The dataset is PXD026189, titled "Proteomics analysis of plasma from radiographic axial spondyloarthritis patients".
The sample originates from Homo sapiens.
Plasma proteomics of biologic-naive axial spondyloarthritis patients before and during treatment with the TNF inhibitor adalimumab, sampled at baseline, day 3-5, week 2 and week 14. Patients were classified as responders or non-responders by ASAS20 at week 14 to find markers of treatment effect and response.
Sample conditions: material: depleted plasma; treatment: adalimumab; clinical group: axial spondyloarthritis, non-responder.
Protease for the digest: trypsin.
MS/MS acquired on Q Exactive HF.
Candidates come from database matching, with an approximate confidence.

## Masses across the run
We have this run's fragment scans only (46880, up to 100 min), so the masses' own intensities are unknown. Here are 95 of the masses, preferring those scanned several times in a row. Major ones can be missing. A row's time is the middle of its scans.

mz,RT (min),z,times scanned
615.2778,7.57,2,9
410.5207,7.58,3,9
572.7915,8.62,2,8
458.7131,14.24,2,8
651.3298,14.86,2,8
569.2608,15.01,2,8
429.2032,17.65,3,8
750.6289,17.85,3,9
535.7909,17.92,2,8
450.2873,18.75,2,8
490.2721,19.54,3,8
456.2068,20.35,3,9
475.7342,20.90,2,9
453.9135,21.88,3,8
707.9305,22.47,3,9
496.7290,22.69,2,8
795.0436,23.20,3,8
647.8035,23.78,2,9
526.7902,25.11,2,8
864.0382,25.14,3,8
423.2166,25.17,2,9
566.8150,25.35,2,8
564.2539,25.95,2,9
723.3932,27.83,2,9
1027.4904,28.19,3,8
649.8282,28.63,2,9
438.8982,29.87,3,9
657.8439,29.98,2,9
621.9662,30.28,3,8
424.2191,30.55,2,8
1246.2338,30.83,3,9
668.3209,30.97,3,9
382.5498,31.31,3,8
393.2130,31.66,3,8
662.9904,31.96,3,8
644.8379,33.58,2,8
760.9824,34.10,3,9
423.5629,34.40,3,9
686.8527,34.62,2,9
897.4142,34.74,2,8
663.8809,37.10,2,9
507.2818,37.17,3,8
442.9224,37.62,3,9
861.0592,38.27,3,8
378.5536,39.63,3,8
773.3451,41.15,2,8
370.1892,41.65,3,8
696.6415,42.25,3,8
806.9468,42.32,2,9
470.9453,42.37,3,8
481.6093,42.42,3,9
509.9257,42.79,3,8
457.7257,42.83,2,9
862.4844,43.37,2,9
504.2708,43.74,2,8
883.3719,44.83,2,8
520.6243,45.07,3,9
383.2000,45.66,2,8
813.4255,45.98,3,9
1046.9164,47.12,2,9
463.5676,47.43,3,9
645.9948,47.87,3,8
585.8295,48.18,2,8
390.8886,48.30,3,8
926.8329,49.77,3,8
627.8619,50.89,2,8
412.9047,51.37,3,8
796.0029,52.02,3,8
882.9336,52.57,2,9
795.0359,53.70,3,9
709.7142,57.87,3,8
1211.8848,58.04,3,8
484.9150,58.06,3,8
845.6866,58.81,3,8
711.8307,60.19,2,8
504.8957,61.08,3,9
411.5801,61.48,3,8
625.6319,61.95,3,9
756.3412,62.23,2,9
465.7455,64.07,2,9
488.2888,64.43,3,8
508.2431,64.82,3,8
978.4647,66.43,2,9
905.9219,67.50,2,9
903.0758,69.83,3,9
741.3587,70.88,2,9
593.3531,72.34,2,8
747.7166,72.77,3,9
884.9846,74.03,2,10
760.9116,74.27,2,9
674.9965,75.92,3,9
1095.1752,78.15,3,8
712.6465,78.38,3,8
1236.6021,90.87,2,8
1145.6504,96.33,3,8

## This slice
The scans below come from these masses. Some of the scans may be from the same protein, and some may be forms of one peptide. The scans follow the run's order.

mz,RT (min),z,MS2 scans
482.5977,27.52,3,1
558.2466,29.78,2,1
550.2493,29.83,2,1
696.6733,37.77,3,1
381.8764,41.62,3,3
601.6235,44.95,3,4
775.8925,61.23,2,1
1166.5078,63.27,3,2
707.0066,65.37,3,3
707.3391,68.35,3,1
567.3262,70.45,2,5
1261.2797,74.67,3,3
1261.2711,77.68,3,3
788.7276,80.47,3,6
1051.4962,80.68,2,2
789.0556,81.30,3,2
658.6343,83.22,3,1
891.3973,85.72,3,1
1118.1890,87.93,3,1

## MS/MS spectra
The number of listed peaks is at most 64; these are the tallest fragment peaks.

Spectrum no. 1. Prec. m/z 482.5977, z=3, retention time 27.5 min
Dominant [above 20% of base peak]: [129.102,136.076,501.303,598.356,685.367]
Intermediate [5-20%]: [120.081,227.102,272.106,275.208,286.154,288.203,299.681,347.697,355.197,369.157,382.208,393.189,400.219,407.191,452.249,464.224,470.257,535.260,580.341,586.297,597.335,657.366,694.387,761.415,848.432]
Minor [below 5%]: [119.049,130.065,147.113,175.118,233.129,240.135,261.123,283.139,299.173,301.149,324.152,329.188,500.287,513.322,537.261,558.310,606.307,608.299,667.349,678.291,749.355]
Ions assigned: y(1) 147.113, y(2) 275.208, y(4) 501.303, y(5) 598.356, y(5)^2 299.681, y(6) 761.415, b(3) 301.149, b(4) 400.219, b(5) 586.297, b(6) 685.367, b(7) 848.432, y(1)-H2O 129.102, y(5)-H2O 580.341, b(3)-H2O 283.139, b(4)-H2O 382.208, b(6)-H2O 667.349, internal PE 227.102, internal YP-CO 233.129, internal YP 261.123, internal VW 286.154, internal PEK 355.197, internal PPEK 452.249, internal KVWV 513.322, imm Y 136.076
Hits: {"GDKVWVYPPEKK": 0.99}
Protein: Hemopexin (HPX, P02790)

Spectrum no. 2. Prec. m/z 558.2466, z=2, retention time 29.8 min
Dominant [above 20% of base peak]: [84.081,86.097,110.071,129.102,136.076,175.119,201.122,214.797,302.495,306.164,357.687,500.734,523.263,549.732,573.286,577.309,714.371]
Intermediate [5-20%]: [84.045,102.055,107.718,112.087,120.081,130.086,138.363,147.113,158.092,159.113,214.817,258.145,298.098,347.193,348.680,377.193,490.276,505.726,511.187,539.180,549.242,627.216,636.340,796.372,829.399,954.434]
Ions assigned: y(1) 175.119, y(2) 377.193, y(3) 490.276, y(4) 577.309, y(5) 714.371, y(5)^2 357.687, y(6) 829.399, y(8)^2 500.734, b(5) 539.180, y(1)-NH3 158.092, y(5)-H2O^2 348.680, a(5) 511.187, parent-H2O^2 549.242, parent-NH3^2 549.732, internal SL 201.122, imm L/I 86.097, imm H 110.071, imm R-NH3 112.087
Hits: {"DGNDHSLW(ox)R": 0.90}
Protein: Complement C2 (C2, P06681)

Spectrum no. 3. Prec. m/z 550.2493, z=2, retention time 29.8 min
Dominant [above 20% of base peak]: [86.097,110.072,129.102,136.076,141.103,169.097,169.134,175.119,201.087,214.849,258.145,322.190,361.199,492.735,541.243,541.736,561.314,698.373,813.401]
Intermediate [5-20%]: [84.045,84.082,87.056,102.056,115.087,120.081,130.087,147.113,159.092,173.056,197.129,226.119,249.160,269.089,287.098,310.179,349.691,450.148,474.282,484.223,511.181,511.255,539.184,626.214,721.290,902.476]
Compared with scan 2, the neutral mass is about 15.99 Da lighter. Recurring here: that scan's b(5) and y(1). Moved by the same mass, divided by the ion's charge: scan 2's y(2) to 361.199, y(3) to 474.282, y(4) to 561.314, y(5) to 698.373, y(5)^2 to 349.691.
Ions assigned: y(1) 175.119, y(2) 361.199, y(3) 474.282, y(4) 561.314, y(5) 698.373, y(5)^2 349.691, y(6) 813.401, y(8)^2 492.735, b(2) 173.056, b(3) 287.098, b(5) 539.184, b(6) 626.214, y(8)-NH3^2 484.223, b(3)-H2O 269.089, b(7)-H2O 721.290, parent-H2O^2 541.243, parent-NH3^2 541.736, imm L/I 86.097, imm N 87.056, imm H 110.072, imm W 159.092
Hits: {"DGNDHSLWR": 0.99}
Protein: Complement C2 (C2, P06681)

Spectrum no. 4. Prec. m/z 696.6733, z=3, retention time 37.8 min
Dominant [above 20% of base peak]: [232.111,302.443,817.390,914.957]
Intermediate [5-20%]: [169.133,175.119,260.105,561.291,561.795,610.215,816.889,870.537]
Ions assigned: y(1) 175.119, y(4) 561.291, y(13)^2 816.889, y(15)^2 914.957, b(2) 260.105, a(2) 232.111, y(13)^2 M+1 817.390
Hits: {"C(cam)VPVC(cam)GVPREPFEEKQ(deam)R": 0.80}
Protein: Complement C1s subcomponent (C1S, P09871), if the peptide is right

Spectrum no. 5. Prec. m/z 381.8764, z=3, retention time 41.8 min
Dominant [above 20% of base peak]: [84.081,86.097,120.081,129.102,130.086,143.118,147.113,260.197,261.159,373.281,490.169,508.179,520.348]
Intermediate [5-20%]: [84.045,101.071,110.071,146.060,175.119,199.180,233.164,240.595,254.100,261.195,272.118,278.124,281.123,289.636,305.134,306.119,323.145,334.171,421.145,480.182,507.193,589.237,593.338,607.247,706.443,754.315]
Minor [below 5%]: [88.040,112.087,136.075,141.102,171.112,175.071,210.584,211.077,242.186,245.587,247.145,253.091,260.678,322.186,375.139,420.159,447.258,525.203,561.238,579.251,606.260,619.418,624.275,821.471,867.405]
Ions assigned: y(1) 147.113, y(2) 260.197, y(3) 373.281, y(4) 520.348, y(4)^2 260.678, y(5) 619.418, y(6) 706.443, y(7) 821.471, b(3) 323.145, b(5) 525.203, b(6) 624.275, y(1)-H2O 129.102, y(1)-NH3 130.086, y(2)-H2O 242.186, b(3)-H2O 305.134, b(3)-NH3 306.119, b(4)-H2O 420.159, b(4)-NH3 421.145, b(4)-H2O^2 210.584, b(4)-NH3^2 211.077, b(5)-H2O 507.193, b(5)-NH3 508.179, b(5)-H2O^2 254.100, b(6)-H2O 606.260, b(6)-NH3 607.247, b(7)-NH3 754.315, b(8)-NH3 867.405, a(1) 101.071, internal FL-CO 233.164, internal VF 247.145, internal HN(deam) 253.091, internal FL 261.159, internal SVFL 447.258, imm Q-NH3 84.045, imm K-NH3 84.081, imm L/I 86.097, imm H 110.071, imm F 120.081
Hits: {"QGHN(deam)SVFLIK": 0.99}
Protein: Hemopexin (HPX, P02790)

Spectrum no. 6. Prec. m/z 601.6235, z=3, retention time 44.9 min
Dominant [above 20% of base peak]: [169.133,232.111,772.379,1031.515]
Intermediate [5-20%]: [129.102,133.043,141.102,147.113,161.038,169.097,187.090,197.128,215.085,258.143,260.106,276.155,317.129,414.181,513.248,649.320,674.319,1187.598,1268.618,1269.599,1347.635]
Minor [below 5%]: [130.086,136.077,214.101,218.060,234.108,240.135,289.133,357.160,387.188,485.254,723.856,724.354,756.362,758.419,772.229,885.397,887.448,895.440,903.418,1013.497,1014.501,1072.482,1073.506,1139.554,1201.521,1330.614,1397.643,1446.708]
Ions assigned: y(1) 147.113, y(2) 276.155, y(5) 649.320, y(8) 1031.515, y(10) 1187.598, y(11) 1347.635, y(11)^2 674.319, y(12) 1446.708, y(12)^2 723.856, y(13)^2 772.379, b(2) 260.106, b(3) 357.160, b(9)^2 513.248, y(1)-H2O 129.102, y(1)-NH3 130.086, y(2)-H2O 258.143, y(3)-H2O 387.188, y(8)-H2O 1013.497, y(8)-NH3 1014.501, y(11)-NH3 1330.614, a(1) 133.043, a(2) 232.111, internal VP-CO 169.133, internal VP 197.128, internal C(cam)G 218.060, internal VC(cam)G 317.129, internal PVC(cam)G 414.181, internal PREPFE 756.362, y(12)^2 M+1 724.354
Hits: {"C(cam)VPVC(cam)GVPREPFEEK": 0.99}
Protein: Complement C1s subcomponent (C1S, P09871)

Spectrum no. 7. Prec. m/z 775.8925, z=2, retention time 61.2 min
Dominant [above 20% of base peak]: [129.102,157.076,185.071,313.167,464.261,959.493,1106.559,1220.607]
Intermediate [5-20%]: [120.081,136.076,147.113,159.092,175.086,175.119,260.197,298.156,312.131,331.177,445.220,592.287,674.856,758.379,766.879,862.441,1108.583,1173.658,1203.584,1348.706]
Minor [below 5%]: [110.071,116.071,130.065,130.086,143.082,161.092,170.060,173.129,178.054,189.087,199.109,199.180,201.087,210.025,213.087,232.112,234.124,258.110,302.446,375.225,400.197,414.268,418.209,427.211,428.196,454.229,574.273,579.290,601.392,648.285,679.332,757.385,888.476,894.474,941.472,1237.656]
Ions assigned: y(1) 175.119, y(4) 464.261, y(5) 579.290, y(8) 862.441, y(9) 959.493, y(10) 1106.559, y(11) 1220.607, y(12) 1348.706, y(12)^2 674.856, b(2) 331.177, b(3) 445.220, b(4) 592.287, y(7)-NH3 758.379, y(11)-NH3 1203.584, b(2)-H2O 313.167, b(3)-H2O 427.211, b(3)-NH3 428.196, b(4)-H2O 574.273, a(1) 175.086, parent-H2O^2 766.879, internal AA 143.082, internal DAA 258.110, internal PVDAA 454.229, imm F 120.081, imm W 159.092
Hits: {"W(ox)KNFPSPVDAAFR": 0.90}
Protein: Hemopexin (HPX, P02790)

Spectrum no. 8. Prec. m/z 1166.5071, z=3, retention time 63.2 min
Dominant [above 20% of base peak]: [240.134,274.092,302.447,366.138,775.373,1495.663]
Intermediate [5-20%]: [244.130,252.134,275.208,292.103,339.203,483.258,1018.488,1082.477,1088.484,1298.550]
Ions assigned: -
Hits: unidentified

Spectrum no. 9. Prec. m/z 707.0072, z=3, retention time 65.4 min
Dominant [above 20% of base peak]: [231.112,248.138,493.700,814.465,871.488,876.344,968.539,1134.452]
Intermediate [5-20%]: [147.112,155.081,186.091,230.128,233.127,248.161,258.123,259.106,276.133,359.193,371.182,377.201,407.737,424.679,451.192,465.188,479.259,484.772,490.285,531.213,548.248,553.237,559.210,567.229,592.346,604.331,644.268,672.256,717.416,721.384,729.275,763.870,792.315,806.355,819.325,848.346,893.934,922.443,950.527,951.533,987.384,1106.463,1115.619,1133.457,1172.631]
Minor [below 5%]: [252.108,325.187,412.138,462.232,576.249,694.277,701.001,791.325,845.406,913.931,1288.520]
Ions assigned: y(1) 147.112, y(2) 248.161, y(3) 377.201, y(4) 490.285, y(5) 604.331, y(6) 717.416, y(7) 814.465, y(7)^2 407.737, y(8) 871.488, y(9) 968.539, y(9)^2 484.772, y(10) 1115.619, y(11) 1172.631, y(14)^2 763.870, y(15)^2 845.406, y(16)^2 893.934, y(17)^2 922.443, b(2) 276.133, b(10)^2 576.249, y(3)-H2O 359.193, y(9)-H2O 950.527, y(17)-NH3^2 913.931, b(2)-H2O 258.123, b(2)-NH3 259.106, b(7)-H2O 792.315, b(8)-H2O^2 465.188, b(9)-NH3 987.384, b(9)-H2O^2 493.700, b(10)-H2O 1133.457, b(10)-NH3 1134.452, b(10)-H2O^2 567.229, b(12)-NH3 1288.520, b(12)-H2O^2 644.268, b(15)-H2O^2 806.355, a(2) 248.138, parent-H2O^3 701.001, internal GP 155.081, internal GHG 252.108, internal PLN 325.187, internal C(cam)GHG 412.138, internal PGPLN 479.259, internal PGPLNI 592.346, internal PYC(cam)GHG 672.256, y(9)-H2O M+1 951.533
Hits: {"QFGPYC(cam)GHGFPGPLNIETK": 0.99}
Protein: Complement C1s subcomponent (C1S, P09871)

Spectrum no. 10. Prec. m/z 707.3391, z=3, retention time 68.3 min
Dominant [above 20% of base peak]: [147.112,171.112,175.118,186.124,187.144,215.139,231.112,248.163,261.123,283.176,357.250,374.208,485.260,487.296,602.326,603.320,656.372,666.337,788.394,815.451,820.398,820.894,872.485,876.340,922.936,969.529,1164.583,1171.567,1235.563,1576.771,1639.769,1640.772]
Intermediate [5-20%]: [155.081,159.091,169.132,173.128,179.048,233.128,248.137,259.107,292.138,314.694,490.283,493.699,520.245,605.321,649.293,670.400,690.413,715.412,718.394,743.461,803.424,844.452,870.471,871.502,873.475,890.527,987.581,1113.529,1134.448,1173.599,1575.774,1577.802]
Against scan 9, this peptide measures about 1.00 Da heavier. Recurring here: scan 9's y(1), y(2) and y(4). Shifted by that mass, divided by the ion's charge: that scan's y(5) to 605.321, y(7) to 815.451, y(8) to 872.485, y(9) to 969.529, y(9)^2 to 485.260.
Ions assigned: y(1) 147.112, y(2) 248.163, y(4) 490.283, y(5) 605.321, y(6) 718.394, y(7) 815.451, y(8) 872.485, y(9) 969.529, y(9)^2 485.260, y(11) 1173.599, y(17)^2 922.936, b(2)-NH3 259.107, b(9)-H2O^2 493.699, b(10)-NH3 1134.448, a(2) 248.137
Hits: {"QFGPYC(cam)GHGFPGPLN(deam)IETK": 0.99}
Protein: Complement C1s subcomponent (C1S, P09871)

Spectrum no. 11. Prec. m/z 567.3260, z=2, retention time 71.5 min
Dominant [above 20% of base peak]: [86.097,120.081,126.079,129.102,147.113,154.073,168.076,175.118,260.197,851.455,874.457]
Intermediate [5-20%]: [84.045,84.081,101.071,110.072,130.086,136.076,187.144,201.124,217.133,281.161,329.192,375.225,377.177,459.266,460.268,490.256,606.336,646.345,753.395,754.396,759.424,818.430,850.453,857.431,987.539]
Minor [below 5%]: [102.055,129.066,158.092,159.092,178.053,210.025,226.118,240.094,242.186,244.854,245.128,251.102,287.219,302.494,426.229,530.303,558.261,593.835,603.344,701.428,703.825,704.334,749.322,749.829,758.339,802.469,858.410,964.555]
Ions assigned: y(1) 147.113, y(2) 260.197, y(3) 375.225, b(3) 460.268, b(4) 646.345, b(5) 759.424, b(6) 874.457, b(7) 987.539, y(1)-H2O 129.102, y(1)-NH3 130.086, y(2)-H2O 242.186, b(6)-NH3 857.431, imm K-NH3 84.081, imm L/I 86.097, imm W 159.092
Hits: {"RLW(kyn)WLDLK": 0.85}
Protein: Hemopexin (HPX, P02790)

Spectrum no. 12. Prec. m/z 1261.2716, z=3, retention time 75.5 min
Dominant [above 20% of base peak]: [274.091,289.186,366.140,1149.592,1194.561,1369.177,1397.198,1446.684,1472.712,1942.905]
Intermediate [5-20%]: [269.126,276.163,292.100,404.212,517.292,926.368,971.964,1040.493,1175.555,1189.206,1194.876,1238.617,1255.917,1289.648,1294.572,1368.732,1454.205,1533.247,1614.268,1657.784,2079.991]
Ions assigned: y(3) 289.186, y(4) 404.212, y(5) 517.292, y(11) 1238.617, y(17) 1942.905, y(17)^2 971.964, y(18) 2079.991, y(18)^2 1040.493, y(25)^2 1397.198, y(26)^2 1454.205, y(28)^2 1533.247, y(14)-NH3 1657.784, b(14)-H2O 1294.572, internal GPN 269.126
Hits: {"SLGPNSC(cam)SANGPGLYLIHGPNLYC(cam)YSDVEKLN(deam)AAK selected as M+1": 0.85}
Protein: Hemopexin (HPX, P02790)

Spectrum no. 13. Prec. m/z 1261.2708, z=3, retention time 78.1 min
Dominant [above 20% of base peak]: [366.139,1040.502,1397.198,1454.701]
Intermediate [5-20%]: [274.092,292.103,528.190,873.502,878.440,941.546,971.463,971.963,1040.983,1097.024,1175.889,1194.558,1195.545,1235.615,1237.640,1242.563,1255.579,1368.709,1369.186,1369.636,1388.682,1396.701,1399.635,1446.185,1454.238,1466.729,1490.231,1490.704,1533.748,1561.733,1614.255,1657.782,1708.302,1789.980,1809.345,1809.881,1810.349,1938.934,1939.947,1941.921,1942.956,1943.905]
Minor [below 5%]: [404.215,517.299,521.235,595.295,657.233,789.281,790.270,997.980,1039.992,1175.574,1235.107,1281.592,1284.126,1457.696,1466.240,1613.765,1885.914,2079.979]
Ions assigned: y(4) 404.215, y(5) 517.299, y(8) 873.502, y(13) 1561.733, y(16) 1885.914, y(17)^2 971.963, y(18) 2079.979, y(18)^2 1040.502, y(19)^2 1097.024, y(21)^2 1235.107, y(25)^2 1397.198, y(26)^2 1454.701, y(27)^2 1490.231, y(28)^2 1533.748, y(29)^2 1613.765, y(33)^3 1194.558, y(14)-NH3 1657.782, y(25)-NH3^2 1388.682, y(26)-NH3^2 1446.185, b(34)-H2O^2 1809.345, parent-NH3^3 1255.579, y(21)^2 M+1 1235.615, y(29)^2 M+1 1614.255
Hits: {"SLGPNSC(cam)SAN(deam)GPGLYLIHGPNLYC(cam)YSDVEKLN(deam)AAK": 0.85}
Protein: Hemopexin (HPX, P02790)

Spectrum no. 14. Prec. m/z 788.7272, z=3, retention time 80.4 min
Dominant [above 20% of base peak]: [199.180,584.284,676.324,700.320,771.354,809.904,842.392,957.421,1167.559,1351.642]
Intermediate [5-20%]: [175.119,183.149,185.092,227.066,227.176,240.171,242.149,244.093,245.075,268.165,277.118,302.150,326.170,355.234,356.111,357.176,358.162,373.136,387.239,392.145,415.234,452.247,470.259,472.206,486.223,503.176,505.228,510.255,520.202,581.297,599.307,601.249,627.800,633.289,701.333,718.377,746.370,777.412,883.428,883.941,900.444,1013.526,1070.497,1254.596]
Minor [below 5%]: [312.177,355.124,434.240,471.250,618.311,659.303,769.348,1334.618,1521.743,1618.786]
Ions assigned: y(1) 175.119, y(2) 312.177, y(3) 472.206, y(4) 601.249, y(5) 700.320, y(6) 771.354, y(7) 842.392, y(8) 957.421, y(9) 1070.497, y(10) 1167.559, y(10)^2 584.284, y(11) 1254.596, y(11)^2 627.800, y(12) 1351.642, y(12)^2 676.324, y(14) 1521.743, y(15) 1618.786, y(15)^2 809.904, y(16)^2 883.428, b(2) 227.176, b(3) 355.234, b(4) 470.259, b(5) 599.307, b(6) 746.370, b(8) 900.444, b(9) 1013.526, y(12)-NH3 1334.618, b(4)-H2O 452.247, b(5)-H2O 581.297, a(2) 199.180, a(6) 718.377, internal PS 185.092, internal DE-H2O 227.066, internal LQ 242.149, internal QD 244.093, internal DE 245.075, internal PGI 268.165, internal EF 277.118, internal FPG 302.150, internal PLD 326.170, internal QDE-H2O 355.124, internal LQD 357.176, internal QDE 373.136, internal DEF 392.145, internal FPGI 415.234, internal PSPLD 510.255, internal QDEF 520.202
Hits: {"LLQDEFPGIPSPLDAAVEC(cam)HR": 0.99}
Protein: Hemopexin (HPX, P02790)

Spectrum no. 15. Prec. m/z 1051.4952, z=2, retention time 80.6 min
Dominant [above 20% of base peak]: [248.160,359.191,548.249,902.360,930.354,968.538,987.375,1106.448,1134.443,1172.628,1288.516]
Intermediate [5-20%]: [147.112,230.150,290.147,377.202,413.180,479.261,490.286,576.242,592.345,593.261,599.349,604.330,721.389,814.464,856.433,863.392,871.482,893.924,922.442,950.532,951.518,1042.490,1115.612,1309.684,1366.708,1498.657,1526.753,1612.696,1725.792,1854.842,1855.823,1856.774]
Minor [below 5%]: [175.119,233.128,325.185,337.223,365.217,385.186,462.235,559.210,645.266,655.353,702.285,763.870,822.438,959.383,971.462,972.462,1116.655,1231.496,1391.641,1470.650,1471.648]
Against scan 9, this peptide measures about 17.02 Da lighter. Recurring here: scan 9's y(7), y(8), y(9), y(10), y(11), y(14)^2, y(16)^2 and y(17)^2.
Ions assigned: y(1) 147.112, y(2) 248.160, y(3) 377.202, y(4) 490.286, y(5) 604.330, y(7) 814.464, y(8) 871.482, y(9) 968.538, y(10) 1115.612, y(11) 1172.628, y(12) 1309.684, y(12)^2 655.353, y(13) 1366.708, y(14)^2 763.870, y(16)^2 893.924, y(17)^2 922.442, b(4) 413.180, b(5) 576.242, b(8) 930.354, b(9) 987.375, b(10) 1134.443, b(11) 1231.496, b(12) 1288.516, b(14) 1498.657, b(15) 1612.696, b(16) 1725.792, b(16)^2 863.392, y(2)-H2O 230.150, y(3)-H2O 359.191, y(9)-H2O 950.532, y(9)-NH3 951.518, a(4) 385.186, a(5) 548.249, a(8) 902.360, a(9) 959.383, a(10) 1106.448, a(14) 1470.650, parent-H2O^2 1042.490, internal PLN 325.185, internal PGPL 365.217, internal PGPLN 479.261, internal PGPLNI 592.345, a(14) M+1 1471.648
Hits: {"(pyro)-QFGPYC(cam)GHGFPGPLNIETK": 0.99}
Protein: Complement C1s subcomponent (C1S, P09871)

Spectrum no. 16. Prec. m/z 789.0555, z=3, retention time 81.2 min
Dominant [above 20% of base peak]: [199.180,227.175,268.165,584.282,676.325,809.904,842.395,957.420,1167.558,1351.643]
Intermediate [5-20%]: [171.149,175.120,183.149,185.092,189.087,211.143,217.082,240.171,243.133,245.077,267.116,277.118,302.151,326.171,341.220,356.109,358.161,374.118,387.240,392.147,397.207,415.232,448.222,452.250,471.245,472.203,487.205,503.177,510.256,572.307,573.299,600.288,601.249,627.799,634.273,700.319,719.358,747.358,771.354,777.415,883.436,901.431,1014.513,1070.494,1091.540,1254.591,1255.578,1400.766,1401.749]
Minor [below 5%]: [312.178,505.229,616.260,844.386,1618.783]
Relative to scan 14, the neutral mass is about 0.98 Da heavier. Shared peaks include scan 14's y(10), y(10)^2, y(11), y(11)^2, y(12), y(12)^2, y(15)^2 and y(16)^2. Moved by the same mass: that scan's b(4) to 471.245, b(5) to 600.288, b(6) to 747.358, b(8) to 901.431, b(9) to 1014.513.
Ions assigned: y(1) 175.120, y(2) 312.178, y(4) 601.249, y(5) 700.319, y(6) 771.354, y(7) 842.395, y(8) 957.420, y(10) 1167.558, y(10)^2 584.282, y(11) 1254.591, y(11)^2 627.799, y(12) 1351.643, y(12)^2 676.325, y(15)^2 809.904, y(16)^2 883.436, b(2) 227.175, b(4) 471.245, b(5) 600.288, b(6) 747.358, b(8) 901.431, b(9) 1014.513, a(2) 199.180, a(6) 719.358, internal IP-CO 183.149, internal PS 185.092, internal IP 211.143, internal Q(deam)D-CO 217.082, internal LQ(deam) 243.133, internal Q(deam)D 245.077, internal PGI 268.165, internal EF 277.118, internal FPG 302.151, internal PLD 326.171, internal Q(deam)DE-H2O 356.109, internal LQ(deam)D 358.161, internal Q(deam)DE 374.118, internal DEF 392.147, internal PLDA 397.207, internal FPGI 415.232, internal PGIPS 452.250, internal LQ(deam)DE 487.205, internal PSPLD 510.256
Hits: {"LLQ(deam)DEFPGIPSPLDAAVEC(cam)HR": 0.95}
Protein: Hemopexin (HPX, P02790)

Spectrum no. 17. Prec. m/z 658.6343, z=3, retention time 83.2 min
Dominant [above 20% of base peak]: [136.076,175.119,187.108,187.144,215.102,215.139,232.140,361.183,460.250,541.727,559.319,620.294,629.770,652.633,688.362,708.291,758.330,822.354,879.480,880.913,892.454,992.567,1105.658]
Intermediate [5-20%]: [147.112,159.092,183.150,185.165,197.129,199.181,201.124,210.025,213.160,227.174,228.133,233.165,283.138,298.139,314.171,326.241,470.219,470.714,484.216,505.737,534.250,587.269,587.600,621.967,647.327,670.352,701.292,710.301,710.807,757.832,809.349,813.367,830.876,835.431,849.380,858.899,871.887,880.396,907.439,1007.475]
Ions assigned: y(1) 175.119, y(2) 232.140, y(3) 361.183, y(4) 460.250, y(5) 559.319, y(6) 688.362, y(7) 835.431, y(8) 892.454, y(12)^2 710.301, y(14)^2 830.876, y(15)^2 880.396, y(15)^3 587.269, y(16)^3 620.294, b(2) 215.102, b(3) 314.171, y(6)-H2O 670.352, y(12)-H2O^2 701.292, y(13)-H2O^2 757.832, y(13)-NH3^2 758.330, y(14)-NH3^2 822.354, y(15)-NH3^2 871.887, a(2) 187.108, parent-H2O^3 652.633, internal IT-CO 187.144, internal IT-H2O 197.129, internal IT 215.139, internal VQ 228.133, y(15)^3 M+1 587.600, y(12)^2 M+1 710.807
Hits: {"DVVQITC(cam)LDGFEVVEGR with a calcium ion in place of two protons (+37.947 Da) (unlocalised)": 0.90}
Protein: Complement C1s subcomponent (C1S, P09871)

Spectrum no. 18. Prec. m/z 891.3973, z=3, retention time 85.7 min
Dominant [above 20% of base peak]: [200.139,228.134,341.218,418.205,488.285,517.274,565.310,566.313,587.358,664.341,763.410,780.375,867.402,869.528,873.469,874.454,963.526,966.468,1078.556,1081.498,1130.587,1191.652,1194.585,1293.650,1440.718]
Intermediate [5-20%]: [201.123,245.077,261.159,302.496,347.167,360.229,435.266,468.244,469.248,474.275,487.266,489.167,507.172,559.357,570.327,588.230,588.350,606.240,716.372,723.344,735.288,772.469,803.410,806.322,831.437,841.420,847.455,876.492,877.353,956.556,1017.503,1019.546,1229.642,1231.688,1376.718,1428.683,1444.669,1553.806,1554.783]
Ions assigned: y(3) 347.167, y(4) 418.205, y(5) 517.274, y(6) 664.341, y(7) 763.410, y(8) 876.492, y(9) 963.526, y(10) 1078.556, b(2) 245.077, b(4) 507.172, b(5) 606.240, b(6) 735.288, b(7) 806.322, b(8) 877.353, b(4)-H2O 489.167, b(5)-H2O 588.230, internal LVF 360.229
Hits: {"EDFDVEAADSAGNC(cam)LDSLVFVAGDR": 0.99}
Protein: Complement C1s subcomponent (C1S, P09871)
Likely also present: NILFVIDVSGSM(ox)WGVK, charge 2, m/z 890.97; its peaks: b(2) 228.134, b(3) 341.218, b(4) 488.285, b(5) 587.358, y(7) 780.375, y(8) 867.402, y(9) 966.468, y(10) 1081.498, y(11) 1194.585, y(12) 1293.650, y(13) 1440.718, y(14) 1553.806

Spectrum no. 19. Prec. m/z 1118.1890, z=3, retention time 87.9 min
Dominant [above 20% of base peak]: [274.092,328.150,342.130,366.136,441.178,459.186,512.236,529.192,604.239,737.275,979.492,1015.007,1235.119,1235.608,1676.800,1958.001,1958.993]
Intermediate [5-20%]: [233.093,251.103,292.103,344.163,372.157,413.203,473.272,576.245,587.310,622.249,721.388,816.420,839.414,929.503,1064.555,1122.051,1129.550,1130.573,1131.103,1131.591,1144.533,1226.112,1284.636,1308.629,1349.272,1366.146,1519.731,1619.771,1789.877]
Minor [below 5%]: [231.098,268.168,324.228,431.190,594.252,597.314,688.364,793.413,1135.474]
Ions assigned: y(4) 473.272, y(5) 587.310, y(6) 688.364, y(8) 816.420, y(9) 929.503, y(12) 1284.636, y(15) 1619.771, y(16) 1676.800, y(17) 1789.877, y(19) 1958.001, y(19)^2 979.492, y(20)^2 1015.007, y(21)^2 1064.555, y(22)^2 1122.051, y(24)^2 1235.119, y(25)^2 1308.629, y(26)^2 1366.146, b(3) 372.157, b(4) 459.186, b(5) 622.249, b(6) 737.275, y(24)-H2O^2 1226.112, b(4)-H2O 441.178, b(5)-H2O 604.239, a(3) 344.163, a(4) 431.190, a(5) 594.252, internal YS-H2O 233.093, internal YS 251.103, internal PED 342.130, internal PEDVA 512.236, internal YSYD 529.192, y(19) M+1 1958.993
Hits: {"(pyro)-QPYSYDFPEDVAPALGTSFSHMLGATNPTQK": 0.99}
Protein: Complement C2 (C2, P06681)

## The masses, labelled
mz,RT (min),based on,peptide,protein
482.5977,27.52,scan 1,GDKVWVYPPEKK,HPX
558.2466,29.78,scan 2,DGNDHSLW(ox)R,C2
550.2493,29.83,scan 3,DGNDHSLWR,C2
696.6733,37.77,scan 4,C(cam)VPVC(cam)GVPREPFEEKQ(deam)R (uncertain),"C1S, if the peptide is right"
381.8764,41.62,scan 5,QGHN(deam)SVFLIK,HPX
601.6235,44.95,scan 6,C(cam)VPVC(cam)GVPREPFEEK,C1S
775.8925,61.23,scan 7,W(ox)KNFPSPVDAAFR,HPX
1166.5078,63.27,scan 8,unlabelled,-
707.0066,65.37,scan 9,QFGPYC(cam)GHGFPGPLNIETK,C1S
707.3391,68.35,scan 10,QFGPYC(cam)GHGFPGPLN(deam)IETK,C1S
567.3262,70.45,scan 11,RLW(kyn)WLDLK,HPX
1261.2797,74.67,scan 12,SLGPNSC(cam)SANGPGLYLIHGPNLYC(cam)YSDVEKLN(deam)AAK selected as M+1,HPX
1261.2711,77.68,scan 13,SLGPNSC(cam)SAN(deam)GPGLYLIHGPNLYC(cam)YSDVEKLN(deam)AAK,HPX
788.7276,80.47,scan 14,LLQDEFPGIPSPLDAAVEC(cam)HR,HPX
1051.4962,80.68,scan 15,(pyro)-QFGPYC(cam)GHGFPGPLNIETK,C1S
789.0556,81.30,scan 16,LLQ(deam)DEFPGIPSPLDAAVEC(cam)HR,HPX
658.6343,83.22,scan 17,"DVVQITC(cam)LDGFEVVEGR, carrying a calcium ion in place of two protons (+37.947 Da) at an undetermined site",C1S
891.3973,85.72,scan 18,EDFDVEAADSAGNC(cam)LDSLVFVAGDR,C1S
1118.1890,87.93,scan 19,(pyro)-QPYSYDFPEDVAPALGTSFSHMLGATNPTQK,C2

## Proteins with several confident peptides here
- Scans 1, 5, 7, 11, 12, 13, 14 and 16: 6 peptides of Hemopexin (HPX, P02790). These scans cover residues 90-124, 131-151, 379-386 and 412-446 of its 462 residues.
- Scans 2, 3 and 19: 2 peptides of Complement C2 (C2, P06681). These scans cover residues 206-236 and 511-519 of its 752 residues.
- Scans 6, 9, 10, 15, 17 and 18: 4 peptides of Complement C1s subcomponent (C1S, P09871). These scans cover residues 221-264, 315-331 and 421-435 of its 688 residues. Scan 4 may belong here too.